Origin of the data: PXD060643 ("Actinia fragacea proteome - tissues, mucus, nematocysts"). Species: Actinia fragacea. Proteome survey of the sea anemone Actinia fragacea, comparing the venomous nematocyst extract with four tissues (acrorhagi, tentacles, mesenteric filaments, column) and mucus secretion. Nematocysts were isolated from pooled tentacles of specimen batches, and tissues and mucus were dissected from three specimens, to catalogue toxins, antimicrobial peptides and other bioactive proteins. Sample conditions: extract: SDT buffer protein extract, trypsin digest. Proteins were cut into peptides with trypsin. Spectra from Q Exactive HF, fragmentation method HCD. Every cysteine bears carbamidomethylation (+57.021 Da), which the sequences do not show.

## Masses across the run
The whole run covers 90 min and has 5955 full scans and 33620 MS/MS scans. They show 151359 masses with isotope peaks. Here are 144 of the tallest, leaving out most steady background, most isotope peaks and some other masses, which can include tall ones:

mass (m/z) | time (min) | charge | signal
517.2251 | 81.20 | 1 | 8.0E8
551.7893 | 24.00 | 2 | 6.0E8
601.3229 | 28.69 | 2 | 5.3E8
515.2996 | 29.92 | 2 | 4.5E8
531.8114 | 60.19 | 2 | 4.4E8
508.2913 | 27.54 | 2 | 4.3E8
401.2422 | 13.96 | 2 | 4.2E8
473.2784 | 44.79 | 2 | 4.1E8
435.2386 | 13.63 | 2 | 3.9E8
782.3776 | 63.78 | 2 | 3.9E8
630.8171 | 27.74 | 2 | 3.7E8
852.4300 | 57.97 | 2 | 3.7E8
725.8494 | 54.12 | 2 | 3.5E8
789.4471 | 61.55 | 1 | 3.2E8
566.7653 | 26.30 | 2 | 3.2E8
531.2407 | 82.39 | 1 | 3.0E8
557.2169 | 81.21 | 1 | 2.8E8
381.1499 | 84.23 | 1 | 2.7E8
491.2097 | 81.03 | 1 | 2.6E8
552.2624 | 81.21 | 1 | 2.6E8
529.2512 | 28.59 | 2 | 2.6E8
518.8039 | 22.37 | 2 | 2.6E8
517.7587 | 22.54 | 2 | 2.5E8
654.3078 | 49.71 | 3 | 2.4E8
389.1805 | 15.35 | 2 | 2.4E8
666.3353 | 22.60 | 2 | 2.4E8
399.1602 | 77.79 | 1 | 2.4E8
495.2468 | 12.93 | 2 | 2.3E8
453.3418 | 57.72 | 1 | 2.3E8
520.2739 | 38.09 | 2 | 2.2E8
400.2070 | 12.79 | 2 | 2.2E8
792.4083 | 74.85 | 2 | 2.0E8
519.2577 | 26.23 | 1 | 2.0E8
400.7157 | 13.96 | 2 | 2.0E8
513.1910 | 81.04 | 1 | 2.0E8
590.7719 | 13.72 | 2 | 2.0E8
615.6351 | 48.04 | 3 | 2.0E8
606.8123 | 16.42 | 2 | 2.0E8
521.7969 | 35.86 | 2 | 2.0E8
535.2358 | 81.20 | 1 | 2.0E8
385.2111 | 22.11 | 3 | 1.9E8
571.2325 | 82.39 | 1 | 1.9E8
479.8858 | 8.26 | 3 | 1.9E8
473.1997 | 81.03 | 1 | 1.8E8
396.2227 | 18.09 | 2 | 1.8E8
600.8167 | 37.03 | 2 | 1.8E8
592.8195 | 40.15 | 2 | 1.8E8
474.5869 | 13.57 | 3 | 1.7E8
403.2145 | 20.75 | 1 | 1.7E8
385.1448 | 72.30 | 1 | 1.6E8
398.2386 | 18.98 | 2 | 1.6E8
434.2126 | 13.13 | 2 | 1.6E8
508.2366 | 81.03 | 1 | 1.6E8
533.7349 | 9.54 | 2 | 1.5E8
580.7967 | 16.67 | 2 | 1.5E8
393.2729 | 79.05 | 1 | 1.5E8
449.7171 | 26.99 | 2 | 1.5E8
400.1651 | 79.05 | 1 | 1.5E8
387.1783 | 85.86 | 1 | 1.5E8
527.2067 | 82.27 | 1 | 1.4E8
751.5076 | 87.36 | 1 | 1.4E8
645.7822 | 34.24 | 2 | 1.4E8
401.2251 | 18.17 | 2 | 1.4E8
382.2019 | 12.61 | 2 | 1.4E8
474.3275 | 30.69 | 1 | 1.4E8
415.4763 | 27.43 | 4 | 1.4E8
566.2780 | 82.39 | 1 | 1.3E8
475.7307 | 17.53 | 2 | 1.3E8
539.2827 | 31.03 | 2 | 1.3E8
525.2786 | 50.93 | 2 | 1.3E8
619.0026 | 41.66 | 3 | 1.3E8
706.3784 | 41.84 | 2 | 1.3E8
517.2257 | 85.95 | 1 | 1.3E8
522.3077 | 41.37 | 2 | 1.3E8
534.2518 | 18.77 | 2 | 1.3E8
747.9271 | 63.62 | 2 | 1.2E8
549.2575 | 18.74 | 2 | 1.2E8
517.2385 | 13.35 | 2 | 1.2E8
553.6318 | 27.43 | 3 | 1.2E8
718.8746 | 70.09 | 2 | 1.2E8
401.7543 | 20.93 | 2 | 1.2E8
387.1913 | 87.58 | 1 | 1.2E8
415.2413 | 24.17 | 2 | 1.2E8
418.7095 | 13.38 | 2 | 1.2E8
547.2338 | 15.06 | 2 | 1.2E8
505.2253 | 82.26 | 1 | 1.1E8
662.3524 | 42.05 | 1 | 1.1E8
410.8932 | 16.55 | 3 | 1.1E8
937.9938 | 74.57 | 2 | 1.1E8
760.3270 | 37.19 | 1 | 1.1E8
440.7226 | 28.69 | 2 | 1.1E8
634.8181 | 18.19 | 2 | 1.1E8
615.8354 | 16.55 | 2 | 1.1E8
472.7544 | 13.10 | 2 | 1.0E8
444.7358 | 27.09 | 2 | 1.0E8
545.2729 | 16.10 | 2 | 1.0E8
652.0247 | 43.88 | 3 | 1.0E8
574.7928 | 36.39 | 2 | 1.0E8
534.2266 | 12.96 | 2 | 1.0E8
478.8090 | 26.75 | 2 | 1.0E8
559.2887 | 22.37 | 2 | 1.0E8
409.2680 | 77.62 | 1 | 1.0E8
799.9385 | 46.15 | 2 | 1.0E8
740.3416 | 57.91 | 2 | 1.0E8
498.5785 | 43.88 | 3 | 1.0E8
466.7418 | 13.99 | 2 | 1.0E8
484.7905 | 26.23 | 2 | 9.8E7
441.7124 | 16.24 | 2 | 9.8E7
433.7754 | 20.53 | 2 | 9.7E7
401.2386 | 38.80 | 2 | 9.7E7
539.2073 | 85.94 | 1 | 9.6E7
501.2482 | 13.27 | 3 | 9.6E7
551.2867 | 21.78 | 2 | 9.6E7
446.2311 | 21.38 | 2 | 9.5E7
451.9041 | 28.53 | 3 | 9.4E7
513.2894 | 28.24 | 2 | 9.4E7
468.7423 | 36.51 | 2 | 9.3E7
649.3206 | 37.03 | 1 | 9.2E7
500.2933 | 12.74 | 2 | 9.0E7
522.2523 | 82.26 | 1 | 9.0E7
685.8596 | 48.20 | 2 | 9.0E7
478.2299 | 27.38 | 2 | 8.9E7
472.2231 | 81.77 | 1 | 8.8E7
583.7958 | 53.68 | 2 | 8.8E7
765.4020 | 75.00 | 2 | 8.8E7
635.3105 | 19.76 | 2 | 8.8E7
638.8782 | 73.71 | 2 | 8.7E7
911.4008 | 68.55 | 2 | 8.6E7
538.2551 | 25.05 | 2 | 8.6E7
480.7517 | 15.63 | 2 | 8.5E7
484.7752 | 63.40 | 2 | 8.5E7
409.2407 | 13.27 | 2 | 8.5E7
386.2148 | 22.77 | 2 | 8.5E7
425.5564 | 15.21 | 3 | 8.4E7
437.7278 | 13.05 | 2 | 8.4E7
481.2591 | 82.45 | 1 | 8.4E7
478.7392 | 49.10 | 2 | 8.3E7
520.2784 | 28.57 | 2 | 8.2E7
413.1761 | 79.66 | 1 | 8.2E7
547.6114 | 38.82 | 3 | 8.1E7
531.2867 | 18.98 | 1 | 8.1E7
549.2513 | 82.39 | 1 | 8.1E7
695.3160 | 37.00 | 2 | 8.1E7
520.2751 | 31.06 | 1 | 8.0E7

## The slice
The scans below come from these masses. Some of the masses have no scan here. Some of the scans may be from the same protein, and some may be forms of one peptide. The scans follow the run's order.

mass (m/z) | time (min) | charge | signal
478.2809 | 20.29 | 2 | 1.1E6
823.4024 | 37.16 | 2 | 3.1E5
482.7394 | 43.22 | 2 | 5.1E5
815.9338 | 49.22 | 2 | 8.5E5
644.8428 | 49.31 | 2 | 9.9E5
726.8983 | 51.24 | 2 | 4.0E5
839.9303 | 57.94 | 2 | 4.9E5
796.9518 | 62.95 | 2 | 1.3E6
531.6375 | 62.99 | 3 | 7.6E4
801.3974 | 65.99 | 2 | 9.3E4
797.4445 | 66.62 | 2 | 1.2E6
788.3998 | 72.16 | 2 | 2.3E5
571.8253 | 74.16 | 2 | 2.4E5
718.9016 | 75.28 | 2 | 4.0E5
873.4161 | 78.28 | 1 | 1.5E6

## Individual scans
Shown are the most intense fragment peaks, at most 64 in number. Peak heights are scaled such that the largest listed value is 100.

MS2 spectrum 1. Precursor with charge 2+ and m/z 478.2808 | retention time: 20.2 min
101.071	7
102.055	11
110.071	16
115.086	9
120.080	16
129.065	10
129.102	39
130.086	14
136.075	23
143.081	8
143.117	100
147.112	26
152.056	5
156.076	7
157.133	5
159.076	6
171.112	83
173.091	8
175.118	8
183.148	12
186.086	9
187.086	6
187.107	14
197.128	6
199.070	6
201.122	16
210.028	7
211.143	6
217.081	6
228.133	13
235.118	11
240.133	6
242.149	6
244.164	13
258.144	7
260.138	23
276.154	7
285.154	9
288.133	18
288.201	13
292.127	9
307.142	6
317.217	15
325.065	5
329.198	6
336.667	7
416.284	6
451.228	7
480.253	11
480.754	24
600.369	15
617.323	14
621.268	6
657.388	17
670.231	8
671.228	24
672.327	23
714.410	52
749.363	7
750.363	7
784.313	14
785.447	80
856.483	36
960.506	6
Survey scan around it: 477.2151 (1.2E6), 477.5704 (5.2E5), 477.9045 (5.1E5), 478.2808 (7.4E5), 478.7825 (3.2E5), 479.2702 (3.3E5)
Annotated peaks: 147.11 [y1 +K] | 317.22 [y3 +GI] | 416.28 [y4 +V] | 600.37 [y6 +PS] | 657.39 [y7 +G] | 329.20 [y7^2] | 714.41 [y8 +G] | 785.45 [y9 +A] | 856.48 [y10 +A] | 171.11 [b2 +VA] | 242.15 [b3 +A] | 129.10 [y1-H2O] | 130.09 [y1-NH3] | 143.12 [a2] | 101.07 [int(AG-CO)] | 115.09 [int(AA-CO)] | 129.07 [int(AG)] | 143.08 [int(AA)] | 186.09 [int(AGG)] | 187.11 [int(SV)]
ID: VAAGGPSVGIK (0.99)
Protein: Proteasome subunit alpha type (LOC116299572, A0A6P8I685, Actinia tenebrosa)

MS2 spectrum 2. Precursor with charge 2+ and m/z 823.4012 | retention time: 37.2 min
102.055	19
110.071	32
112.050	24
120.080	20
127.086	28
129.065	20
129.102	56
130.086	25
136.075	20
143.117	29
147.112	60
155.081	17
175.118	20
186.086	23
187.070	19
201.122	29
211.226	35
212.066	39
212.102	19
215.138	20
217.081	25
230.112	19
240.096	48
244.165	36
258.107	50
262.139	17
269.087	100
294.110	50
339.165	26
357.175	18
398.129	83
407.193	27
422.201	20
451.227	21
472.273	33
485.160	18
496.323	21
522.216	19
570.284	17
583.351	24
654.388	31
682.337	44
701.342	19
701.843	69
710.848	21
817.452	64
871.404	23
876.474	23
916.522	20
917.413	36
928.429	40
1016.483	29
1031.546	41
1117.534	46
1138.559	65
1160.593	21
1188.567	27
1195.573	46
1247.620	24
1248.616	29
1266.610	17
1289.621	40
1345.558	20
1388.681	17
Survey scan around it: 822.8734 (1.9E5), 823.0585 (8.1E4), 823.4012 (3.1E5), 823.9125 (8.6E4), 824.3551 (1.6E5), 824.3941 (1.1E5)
Annotated peaks: 147.11 [y1 +K] | 262.14 [y2 +D] | 472.27 [y4 +PL] | 917.41 [y8] | 1016.48 [y9 +V] | 1117.53 [y10 +T] | 1188.57 [y11 +A] | 1289.62 [y12 +T] | 1388.68 [y13 +V] | 258.11 [b2 +EQ] | 357.18 [b3 +V] | 129.10 [y1-H2O] | 130.09 [y1-NH3] | 240.10 [b2-H2O] | 339.17 [b3-H2O] | 102.06 [a1] | 230.11 [a2]
ID: EQVTATVDESNPLDK (0.99)
Protein: Sperm-associated antigen 17-like (LOC116302462, A0A6P8ILX3, Actinia tenebrosa)

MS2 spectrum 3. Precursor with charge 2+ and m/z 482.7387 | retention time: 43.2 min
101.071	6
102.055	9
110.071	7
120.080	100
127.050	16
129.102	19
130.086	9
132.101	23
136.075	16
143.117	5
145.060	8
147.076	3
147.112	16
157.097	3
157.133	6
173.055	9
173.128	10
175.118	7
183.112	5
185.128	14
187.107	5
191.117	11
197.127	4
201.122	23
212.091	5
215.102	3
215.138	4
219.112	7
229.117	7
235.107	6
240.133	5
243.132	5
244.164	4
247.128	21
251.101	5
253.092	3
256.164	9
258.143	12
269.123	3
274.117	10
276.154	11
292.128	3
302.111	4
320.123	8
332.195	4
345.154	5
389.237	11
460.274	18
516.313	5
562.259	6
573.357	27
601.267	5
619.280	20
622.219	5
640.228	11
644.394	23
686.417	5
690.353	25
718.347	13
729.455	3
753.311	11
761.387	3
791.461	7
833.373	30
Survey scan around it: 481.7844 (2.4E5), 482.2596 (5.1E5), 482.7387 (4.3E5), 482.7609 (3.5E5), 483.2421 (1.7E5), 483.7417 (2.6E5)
Annotated peaks: 132.10 [y1 +I] | 247.13 [y2 +D] | 562.26 [b4] | 619.28 [b5 +G] | 718.35 [b6 +V] | 833.37 [b7 +D] | 229.12 [y2-H2O] | 269.12 [b2-NH3] | 601.27 [b5-H2O] | 102.06 [a1] | 690.35 [a6] | 120.08 [immonium F]
ID: ERFEGVDI (0.95)
Protein: Small ribosomal subunit protein uS9 (LOC116306822, A0A6P8J007, Actinia tenebrosa)

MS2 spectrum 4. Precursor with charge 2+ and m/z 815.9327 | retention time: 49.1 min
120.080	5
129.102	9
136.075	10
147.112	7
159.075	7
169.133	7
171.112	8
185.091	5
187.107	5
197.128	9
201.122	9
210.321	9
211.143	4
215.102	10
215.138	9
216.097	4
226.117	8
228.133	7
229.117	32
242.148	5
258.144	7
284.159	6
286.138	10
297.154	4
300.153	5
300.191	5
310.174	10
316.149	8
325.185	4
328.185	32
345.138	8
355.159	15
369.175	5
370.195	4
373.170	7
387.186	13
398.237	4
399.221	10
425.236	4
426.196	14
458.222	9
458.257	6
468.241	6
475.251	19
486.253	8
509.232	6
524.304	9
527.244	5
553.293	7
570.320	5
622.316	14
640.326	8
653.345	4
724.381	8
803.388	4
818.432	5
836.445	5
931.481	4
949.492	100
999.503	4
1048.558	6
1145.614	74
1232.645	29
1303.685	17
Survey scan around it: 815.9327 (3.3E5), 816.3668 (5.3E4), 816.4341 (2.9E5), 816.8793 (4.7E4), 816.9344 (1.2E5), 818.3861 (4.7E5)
Annotated peaks: 147.11 [y1 +K] | 310.17 [y2 +Y] | 524.30 [y4 +TI] | 653.35 [y5 +E] | 724.38 [y6 +A] | 949.49 [y8 +PQ] | 475.25 [y8^2] | 1048.56 [y9 +V] | 1145.61 [y10 +P] | 1232.65 [y11 +S] | 1303.69 [y12 +A] | 229.12 [b2 +ID] | 328.19 [b3 +V] | 399.22 [b4 +A] | 486.25 [b5 +S] | 129.10 [y1-H2O] | 931.48 [y8-H2O] | 468.24 [b5-H2O] | 201.12 [a2] | 300.19 [a3] | 458.26 [a5] | 159.08 [int(AS)] | 169.13 [int(PV-CO)] | 171.11 [int(VA)] | 185.09 [int(SP)] | 187.11 [int(DV-CO)] | 197.13 [int(PV)] | 215.10 [int(DV)] | 215.14 [int(TI)] | 226.12 [int(PQ)] | 258.14 [int(VAS)] | 284.16 [int(SPV)] | 286.14 [int(DVA)] | 297.15 [int(PQA)] | 325.19 [int(VPQ)] | 373.17 [int(DVAS)] | 426.20 [int(PQAE)] | 527.24 [int(PQAET)] | 622.32 [int(PVPQAE)] | 640.33 [int(PQAETI)] | 136.08 [immonium Y]
ID: IDVASPVPQAETIYK (0.99)
Protein: Transmembrane protein 214-A-like (LOC116305095, A0A6P8IUR7, Actinia tenebrosa)

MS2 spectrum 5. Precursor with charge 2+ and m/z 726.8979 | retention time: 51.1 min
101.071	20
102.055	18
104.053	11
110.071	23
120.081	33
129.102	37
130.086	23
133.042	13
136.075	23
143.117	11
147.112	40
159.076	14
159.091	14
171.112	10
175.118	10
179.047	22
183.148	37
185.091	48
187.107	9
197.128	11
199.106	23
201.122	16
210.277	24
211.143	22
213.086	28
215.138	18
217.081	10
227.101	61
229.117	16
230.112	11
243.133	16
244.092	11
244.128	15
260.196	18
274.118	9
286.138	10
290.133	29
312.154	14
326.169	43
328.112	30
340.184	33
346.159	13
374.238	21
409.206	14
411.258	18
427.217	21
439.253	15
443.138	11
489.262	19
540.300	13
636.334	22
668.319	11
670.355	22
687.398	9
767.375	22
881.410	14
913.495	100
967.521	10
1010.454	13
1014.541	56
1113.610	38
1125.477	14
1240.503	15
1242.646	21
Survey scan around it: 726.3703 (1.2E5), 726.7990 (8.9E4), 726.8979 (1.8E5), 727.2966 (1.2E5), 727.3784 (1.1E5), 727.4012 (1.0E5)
Annotated peaks: 147.11 [y1 +K] | 374.24 [y3 +QV] | 687.40 [y6 +ALE] | 913.50 [y8 +PE] | 1014.54 [y9 +T] | 1113.61 [y10 +V] | 1242.65 [y11 +E] | 670.36 [y12^2 +P] | 211.14 [b2 +LP] | 340.18 [b3 +E] | 439.25 [b4 +V] | 540.30 [b5 +T] | 129.10 [y1-H2O] | 130.09 [y1-NH3] | 183.15 [a2] | 411.26 [a4] | 326.17 [int(PEV)] | 427.22 [int(PEVT)] | 668.32 [int(PEALEQ)] | 101.07 [immonium Q] | 102.06 [immonium E]
ID: LPEVTPEALEQVK (0.99)
Protein: Multifunctional protein ADE2-like (LOC116293642, A0A6P8HPG3, Actinia tenebrosa)

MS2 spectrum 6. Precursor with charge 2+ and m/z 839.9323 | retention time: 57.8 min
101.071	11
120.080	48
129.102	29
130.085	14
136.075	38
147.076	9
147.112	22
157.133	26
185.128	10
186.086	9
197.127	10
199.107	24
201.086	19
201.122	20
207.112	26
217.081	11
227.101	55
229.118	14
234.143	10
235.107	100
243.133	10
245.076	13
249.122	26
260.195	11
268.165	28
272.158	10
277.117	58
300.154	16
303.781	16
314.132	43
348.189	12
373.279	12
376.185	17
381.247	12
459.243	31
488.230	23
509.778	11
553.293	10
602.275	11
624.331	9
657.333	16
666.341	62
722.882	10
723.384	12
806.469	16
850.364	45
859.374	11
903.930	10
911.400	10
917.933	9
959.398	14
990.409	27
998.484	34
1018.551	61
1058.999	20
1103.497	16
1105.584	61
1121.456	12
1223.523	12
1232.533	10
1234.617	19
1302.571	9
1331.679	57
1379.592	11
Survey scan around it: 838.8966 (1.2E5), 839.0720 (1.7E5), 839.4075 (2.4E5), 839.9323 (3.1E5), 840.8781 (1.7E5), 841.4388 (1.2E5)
Annotated peaks: 147.11 [y1 +K] | 260.20 [y2 +L] | 373.28 [y3 +L] | 806.47 [y7] | 1018.55 [y9 +PD] | 509.78 [y9^2] | 1105.58 [y10 +S] | 553.29 [y10^2] | 1234.62 [y11 +E] | 1331.68 [y12 +P] | 666.34 [y12^2] | 722.88 [y13^2 +L] | 235.11 [b2 +YA] | 348.19 [b3 +L] | 129.10 [y1-H2O] | 130.09 [y1-NH3] | 657.33 [y12-H2O^2] | 207.11 [a2] | 314.13 [int(PES)] | 136.08 [immonium Y] | 723.38 [y13^2 isotope]
ID: YALPESPDGNYVLLK (0.99)
Protein: Multifunctional protein ADE2-like (LOC116293642, A0A6P8HPG3, Actinia tenebrosa)

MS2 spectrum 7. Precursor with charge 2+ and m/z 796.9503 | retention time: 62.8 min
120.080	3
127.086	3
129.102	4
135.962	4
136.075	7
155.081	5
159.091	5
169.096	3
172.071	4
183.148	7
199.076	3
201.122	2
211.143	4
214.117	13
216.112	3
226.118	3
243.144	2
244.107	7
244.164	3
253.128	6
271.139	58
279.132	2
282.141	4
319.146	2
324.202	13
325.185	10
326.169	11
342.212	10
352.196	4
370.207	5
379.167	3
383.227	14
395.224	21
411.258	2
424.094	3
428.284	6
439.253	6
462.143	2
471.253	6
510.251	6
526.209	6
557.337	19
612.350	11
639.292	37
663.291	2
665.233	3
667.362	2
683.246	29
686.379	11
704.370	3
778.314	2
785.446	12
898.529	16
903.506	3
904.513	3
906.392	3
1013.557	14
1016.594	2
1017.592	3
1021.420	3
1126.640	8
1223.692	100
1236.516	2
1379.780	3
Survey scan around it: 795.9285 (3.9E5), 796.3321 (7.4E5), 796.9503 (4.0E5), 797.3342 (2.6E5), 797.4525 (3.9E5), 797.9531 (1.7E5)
Annotated peaks: 557.34 [y5] | 686.38 [y6 +E] | 785.45 [y7 +V] | 898.53 [y8 +L] | 1013.56 [y9 +D] | 1126.64 [y10 +L] | 1223.69 [y11 +P] | 612.35 [y11^2] | 1379.78 [y13 +GV] | 214.12 [b2 +VN] | 271.14 [b3 +G] | 370.21 [b4 +V] | 253.13 [b3-H2O] | 352.20 [b4-H2O] | 243.14 [a3] | 342.21 [a4] | 169.10 [int(PA)] | 172.07 [int(NG)] | 183.15 [int(PL-CO)] | 211.14 [int(PL)] | 326.17 [int(PLD)] | 383.23 [int(PATL)] | 439.25 [int(PLDL)] | 667.36 [int(PLDLVE)]
ID: VNGVPLDLVEPATLR (0.99)
Protein: Small ribosomal subunit protein uS9 (LOC116306822, A0A6P8J007, Actinia tenebrosa)

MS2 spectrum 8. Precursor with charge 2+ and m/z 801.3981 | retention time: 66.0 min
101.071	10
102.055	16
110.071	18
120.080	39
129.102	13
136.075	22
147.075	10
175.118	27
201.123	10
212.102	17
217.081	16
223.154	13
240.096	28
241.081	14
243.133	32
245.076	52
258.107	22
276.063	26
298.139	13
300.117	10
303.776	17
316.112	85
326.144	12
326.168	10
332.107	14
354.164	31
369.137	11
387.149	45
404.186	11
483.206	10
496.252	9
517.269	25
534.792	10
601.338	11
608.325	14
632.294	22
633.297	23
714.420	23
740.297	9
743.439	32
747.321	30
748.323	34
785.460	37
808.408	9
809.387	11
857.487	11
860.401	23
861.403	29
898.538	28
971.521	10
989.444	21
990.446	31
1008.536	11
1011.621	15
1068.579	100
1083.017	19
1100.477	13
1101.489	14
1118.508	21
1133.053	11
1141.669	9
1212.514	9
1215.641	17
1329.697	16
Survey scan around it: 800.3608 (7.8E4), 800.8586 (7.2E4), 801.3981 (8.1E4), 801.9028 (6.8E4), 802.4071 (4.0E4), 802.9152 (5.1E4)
Annotated peaks: 743.44 [y6] | 857.49 [y7 +N] | 971.52 [y8 +N] | 1068.58 [y9 +P] | 534.79 [y9^2] | 1215.64 [y10 +F] | 608.33 [y10^2] | 245.08 [b2 +DE] | 316.11 [b3 +A] | 387.15 [b4 +A] | 129.10 [y1-H2O] | 369.14 [b4-H2O] | 217.08 [a2] | 326.14 [int(PNN)] | 102.06 [immonium E] | 120.08 [immonium F]
ID: DEAAFPNNPSLWLK (0.99)
Protein: Transmembrane protein 214-A-like (LOC116305095, A0A6P8IUR7, Actinia tenebrosa)

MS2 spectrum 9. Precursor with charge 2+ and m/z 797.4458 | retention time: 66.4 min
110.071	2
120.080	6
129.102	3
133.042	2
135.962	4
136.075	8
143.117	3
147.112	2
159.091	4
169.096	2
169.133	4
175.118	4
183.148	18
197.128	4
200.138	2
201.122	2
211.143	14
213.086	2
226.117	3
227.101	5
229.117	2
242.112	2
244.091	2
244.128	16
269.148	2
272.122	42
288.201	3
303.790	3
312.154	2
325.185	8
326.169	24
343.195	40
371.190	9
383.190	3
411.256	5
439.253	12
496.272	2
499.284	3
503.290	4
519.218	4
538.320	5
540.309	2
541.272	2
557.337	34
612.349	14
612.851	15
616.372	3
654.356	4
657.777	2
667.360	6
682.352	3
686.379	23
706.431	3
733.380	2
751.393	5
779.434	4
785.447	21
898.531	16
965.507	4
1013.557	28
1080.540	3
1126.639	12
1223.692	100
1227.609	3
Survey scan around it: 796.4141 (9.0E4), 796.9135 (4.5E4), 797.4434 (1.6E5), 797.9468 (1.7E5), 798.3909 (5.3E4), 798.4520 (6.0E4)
Against scan 7, the neutral mass is about 0.99 Da heavier. Shared peaks include scan 7's y5, y6, y7, y8, y9, y10, y11 and y11^2. Shifted by that mass: that scan's b3 to 272.12, b4 to 371.19.
Annotated peaks: 175.12 [y1 +R] | 288.20 [y2 +L] | 557.34 [y5 +PAT] | 686.38 [y6 +E] | 785.45 [y7 +V] | 898.53 [y8 +L] | 1013.56 [y9 +D] | 1126.64 [y10 +L] | 1223.69 [y11 +P] | 612.35 [y11^2] | 272.12 [b3 +VN[+0.9840]G] | 371.19 [b4 +V] | 540.31 [y5-NH3] | 244.13 [a3] | 343.20 [a4] | 169.10 [int(PA)] | 169.13 [int(VP-CO)] | 183.15 [int(PL-CO)] | 197.13 [int(VP)] | 201.12 [int(LD-CO)] | 211.14 [int(PL)] | 227.10 [int(EP)] | 229.12 [int(LD)] | 326.17 [int(PLD)] | 439.25 [int(PLDL)] | 538.32 [int(PLDLV)] | 667.36 [int(PLDLVE)] | 612.85 [y11^2 isotope]
ID: VN[+0.9840]GVPLDLVEPATLR (0.98)
Protein: Small ribosomal subunit protein uS9 (LOC116306822, A0A6P8J007, Actinia tenebrosa)

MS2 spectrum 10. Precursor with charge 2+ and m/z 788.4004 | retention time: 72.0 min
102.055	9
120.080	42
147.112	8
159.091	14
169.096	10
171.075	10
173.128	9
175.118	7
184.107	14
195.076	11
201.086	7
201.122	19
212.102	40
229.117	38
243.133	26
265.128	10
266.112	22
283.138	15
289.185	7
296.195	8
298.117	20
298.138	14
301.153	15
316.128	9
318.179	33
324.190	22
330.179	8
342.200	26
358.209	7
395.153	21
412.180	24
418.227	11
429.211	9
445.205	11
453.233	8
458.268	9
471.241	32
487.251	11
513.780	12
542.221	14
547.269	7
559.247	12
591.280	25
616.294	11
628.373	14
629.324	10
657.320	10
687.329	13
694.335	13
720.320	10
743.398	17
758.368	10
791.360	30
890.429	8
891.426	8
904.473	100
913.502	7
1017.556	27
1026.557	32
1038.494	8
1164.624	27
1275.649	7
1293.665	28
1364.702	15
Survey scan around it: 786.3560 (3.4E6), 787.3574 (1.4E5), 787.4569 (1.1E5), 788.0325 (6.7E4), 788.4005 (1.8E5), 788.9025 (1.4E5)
Annotated peaks: 147.11 [y1 +K] | 289.19 [y3 +AA] | 418.23 [y4 +E] | 547.27 [y5 +E] | 694.34 [y6 +F] | 904.47 [y8 +PL] | 1017.56 [y9 +L] | 1164.62 [y10 +F] | 1293.67 [y11 +E] | 1364.70 [y12 +A] | 212.10 [b2 +NP] | 283.14 [b3 +A] | 412.18 [b4 +E] | 559.25 [b5 +F] | 201.12 [y2-NH3] | 1275.65 [y11-H2O] | 195.08 [b2-NH3] | 265.13 [b3-H2O] | 266.11 [b3-NH3] | 395.15 [b4-NH3] | 542.22 [b5-NH3] | 184.11 [a2] | 169.10 [int(PA)] | 201.09 [int(AE)] | 298.14 [int(PAE)] | 358.21 [int(FLP)] | 445.21 [int(PAEF)] | 487.25 [int(EFLP)] | 616.29 [int(PLFEE)] | 687.33 [int(PLFEEA)] | 102.06 [immonium E] | 120.08 [immonium F]
ID: NPAEFLPLFEEAAK (0.99)
Protein: DNA replication licensing factor MCM5 (LOC116287577, A0A6P8H3U6, Actinia tenebrosa)

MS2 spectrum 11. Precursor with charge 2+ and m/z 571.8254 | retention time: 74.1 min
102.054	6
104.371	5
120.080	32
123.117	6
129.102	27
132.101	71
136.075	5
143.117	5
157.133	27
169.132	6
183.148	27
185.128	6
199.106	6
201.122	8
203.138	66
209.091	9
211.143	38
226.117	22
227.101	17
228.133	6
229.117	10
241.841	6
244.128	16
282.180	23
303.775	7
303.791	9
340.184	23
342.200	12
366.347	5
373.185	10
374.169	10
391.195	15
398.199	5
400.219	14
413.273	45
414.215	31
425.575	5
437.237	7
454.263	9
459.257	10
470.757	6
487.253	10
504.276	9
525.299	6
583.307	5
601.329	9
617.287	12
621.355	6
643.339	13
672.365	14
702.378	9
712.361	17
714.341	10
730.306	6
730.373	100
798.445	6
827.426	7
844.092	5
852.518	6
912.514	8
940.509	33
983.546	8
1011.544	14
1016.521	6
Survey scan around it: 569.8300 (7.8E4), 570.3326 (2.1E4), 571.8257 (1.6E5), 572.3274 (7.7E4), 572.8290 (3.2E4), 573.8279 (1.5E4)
Annotated peaks: 132.10 [y1 +I] | 203.14 [y2 +A] | 413.27 [y4 +PL] | 244.13 [b2 +DK] | 391.20 [b3 +F] | 617.29 [b5 +PE] | 730.37 [b6 +L] | 827.43 [b7 +P] | 414.22 [b7^2] | 940.51 [b8 +L] | 470.76 [b8^2] | 1011.54 [b9 +A] | 185.13 [y2-H2O] | 226.12 [b2-H2O] | 227.10 [b2-NH3] | 373.19 [b3-H2O] | 374.17 [b3-NH3] | 712.36 [b6-H2O] | 702.38 [a6] | 912.51 [a8] | 983.55 [a9] | 183.15 [int(LP-CO)] | 211.14 [int(LP)] | 282.18 [int(PLA)] | 340.18 [int(PEL)] | 437.24 [int(PELP)] | 487.25 [int(FPEL)] | 621.36 [int(PELPLA)] | 102.05 [immonium E] | 120.08 [immonium F]
ID: DKFPELPLAI (0.99)
Protein: Delta-aminolevulinic acid dehydratase (LOC116296922, A0A6P8HWX5, Actinia tenebrosa)

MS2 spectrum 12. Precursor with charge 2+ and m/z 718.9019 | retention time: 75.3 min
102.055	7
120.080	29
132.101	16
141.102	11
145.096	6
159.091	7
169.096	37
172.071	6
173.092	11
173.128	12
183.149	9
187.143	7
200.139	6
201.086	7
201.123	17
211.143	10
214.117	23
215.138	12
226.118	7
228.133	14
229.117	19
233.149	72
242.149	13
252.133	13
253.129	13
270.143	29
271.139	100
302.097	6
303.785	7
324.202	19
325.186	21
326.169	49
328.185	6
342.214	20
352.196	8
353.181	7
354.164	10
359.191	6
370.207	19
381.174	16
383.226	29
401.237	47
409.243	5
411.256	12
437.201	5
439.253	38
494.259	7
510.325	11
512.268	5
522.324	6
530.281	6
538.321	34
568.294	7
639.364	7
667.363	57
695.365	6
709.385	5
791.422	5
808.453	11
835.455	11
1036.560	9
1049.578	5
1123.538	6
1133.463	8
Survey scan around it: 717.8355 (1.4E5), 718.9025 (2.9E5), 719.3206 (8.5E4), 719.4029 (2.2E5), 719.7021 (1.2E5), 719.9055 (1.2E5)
Relative to scan 7, the neutral mass is about 156.10 Da lighter. The peaks in common include scan 7's b2, b3 and b4. Moved by the same mass: that scan's y5 to 401.24 (y4 here), y6 to 530.28 (y5 here).
Annotated peaks: 132.10 [y1 +L] | 233.15 [y2 +T] | 401.24 [y4 +PA] | 530.28 [y5 +E] | 214.12 [b2 +VN] | 271.14 [b3 +G] | 370.21 [b4 +V] | 695.37 [b7 +PLD] | 808.45 [b8 +L] | 1036.56 [b10 +VE] | 215.14 [y2-H2O] | 383.23 [y4-H2O] | 512.27 [y5-H2O] | 1049.58 [y10-H2O] | 253.13 [b3-H2O] | 352.20 [b4-H2O] | 353.18 [b4-NH3] | 791.42 [b8-NH3] | 342.21 [a4] | 252.13 [int(PAT-H2O)] | 270.14 [int(PAT)] | 326.17 [int(PLD)] | 328.19 [int(DLV)] | 439.25 [int(PLDL)] | 538.32 [int(PLDLV)] | 667.36 [int(PLDLVE)] | 102.06 [immonium E]
ID: VNGVPLDLVEPATL (0.99)
Protein: Small ribosomal subunit protein uS9 (LOC116306822, A0A6P8J007, Actinia tenebrosa)

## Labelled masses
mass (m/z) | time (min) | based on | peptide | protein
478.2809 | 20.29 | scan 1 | VAAGGPSVGIK | Proteasome subunit alpha type (A0A6P8I685)
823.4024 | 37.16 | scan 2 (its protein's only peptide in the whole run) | EQVTATVDESNPLDK | Sperm-associated antigen 17-like (A0A6P8ILX3) (rests on one peptide)
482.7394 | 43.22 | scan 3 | ERFEGVDI | Small ribosomal subunit protein uS9 (A0A6P8J007)
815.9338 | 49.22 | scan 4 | IDVASPVPQAETIYK | Transmembrane protein 214-A-like (A0A6P8IUR7)
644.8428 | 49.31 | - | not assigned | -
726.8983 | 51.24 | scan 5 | LPEVTPEALEQVK | Multifunctional protein ADE2-like (A0A6P8HPG3)
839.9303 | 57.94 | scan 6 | YALPESPDGNYVLLK | Multifunctional protein ADE2-like (A0A6P8HPG3)
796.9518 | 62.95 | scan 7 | VNGVPLDLVEPATLR | Small ribosomal subunit protein uS9 (A0A6P8J007)
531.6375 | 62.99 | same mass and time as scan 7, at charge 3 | VNGVPLDLVEPATLR | Small ribosomal subunit protein uS9 (A0A6P8J007)
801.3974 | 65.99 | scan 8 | DEAAFPNNPSLWLK | Transmembrane protein 214-A-like (A0A6P8IUR7)
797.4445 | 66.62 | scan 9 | VN[+0.9840]GVPLDLVEPATLR | Small ribosomal subunit protein uS9 (A0A6P8J007)
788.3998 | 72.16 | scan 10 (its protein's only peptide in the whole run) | NPAEFLPLFEEAAK | DNA replication licensing factor MCM5 (A0A6P8H3U6) (rests on one peptide)
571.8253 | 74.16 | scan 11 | DKFPELPLAI | Delta-aminolevulinic acid dehydratase (A0A6P8HWX5)
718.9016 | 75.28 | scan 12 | VNGVPLDLVEPATL | Small ribosomal subunit protein uS9 (A0A6P8J007)
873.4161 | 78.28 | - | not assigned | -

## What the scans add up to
- Scans 3, 7, 9 and 12: 3 peptides of Small ribosomal subunit protein uS9 (LOC116306822, A0A6P8J007, Actinia tenebrosa). These scans cover residues 48-62 and 75-82 of its 160 residues.
- Scans 4 and 8: 2 peptides of Transmembrane protein 214-A-like (LOC116305095, A0A6P8IUR7, Actinia tenebrosa). These scans cover residues 36-50 and 125-138 of its 735 residues.
- Scans 5 and 6: 2 peptides of Multifunctional protein ADE2-like (LOC116293642, A0A6P8HPG3, Actinia tenebrosa). These scans cover residues 27-41 and 243-255 of its 432 residues.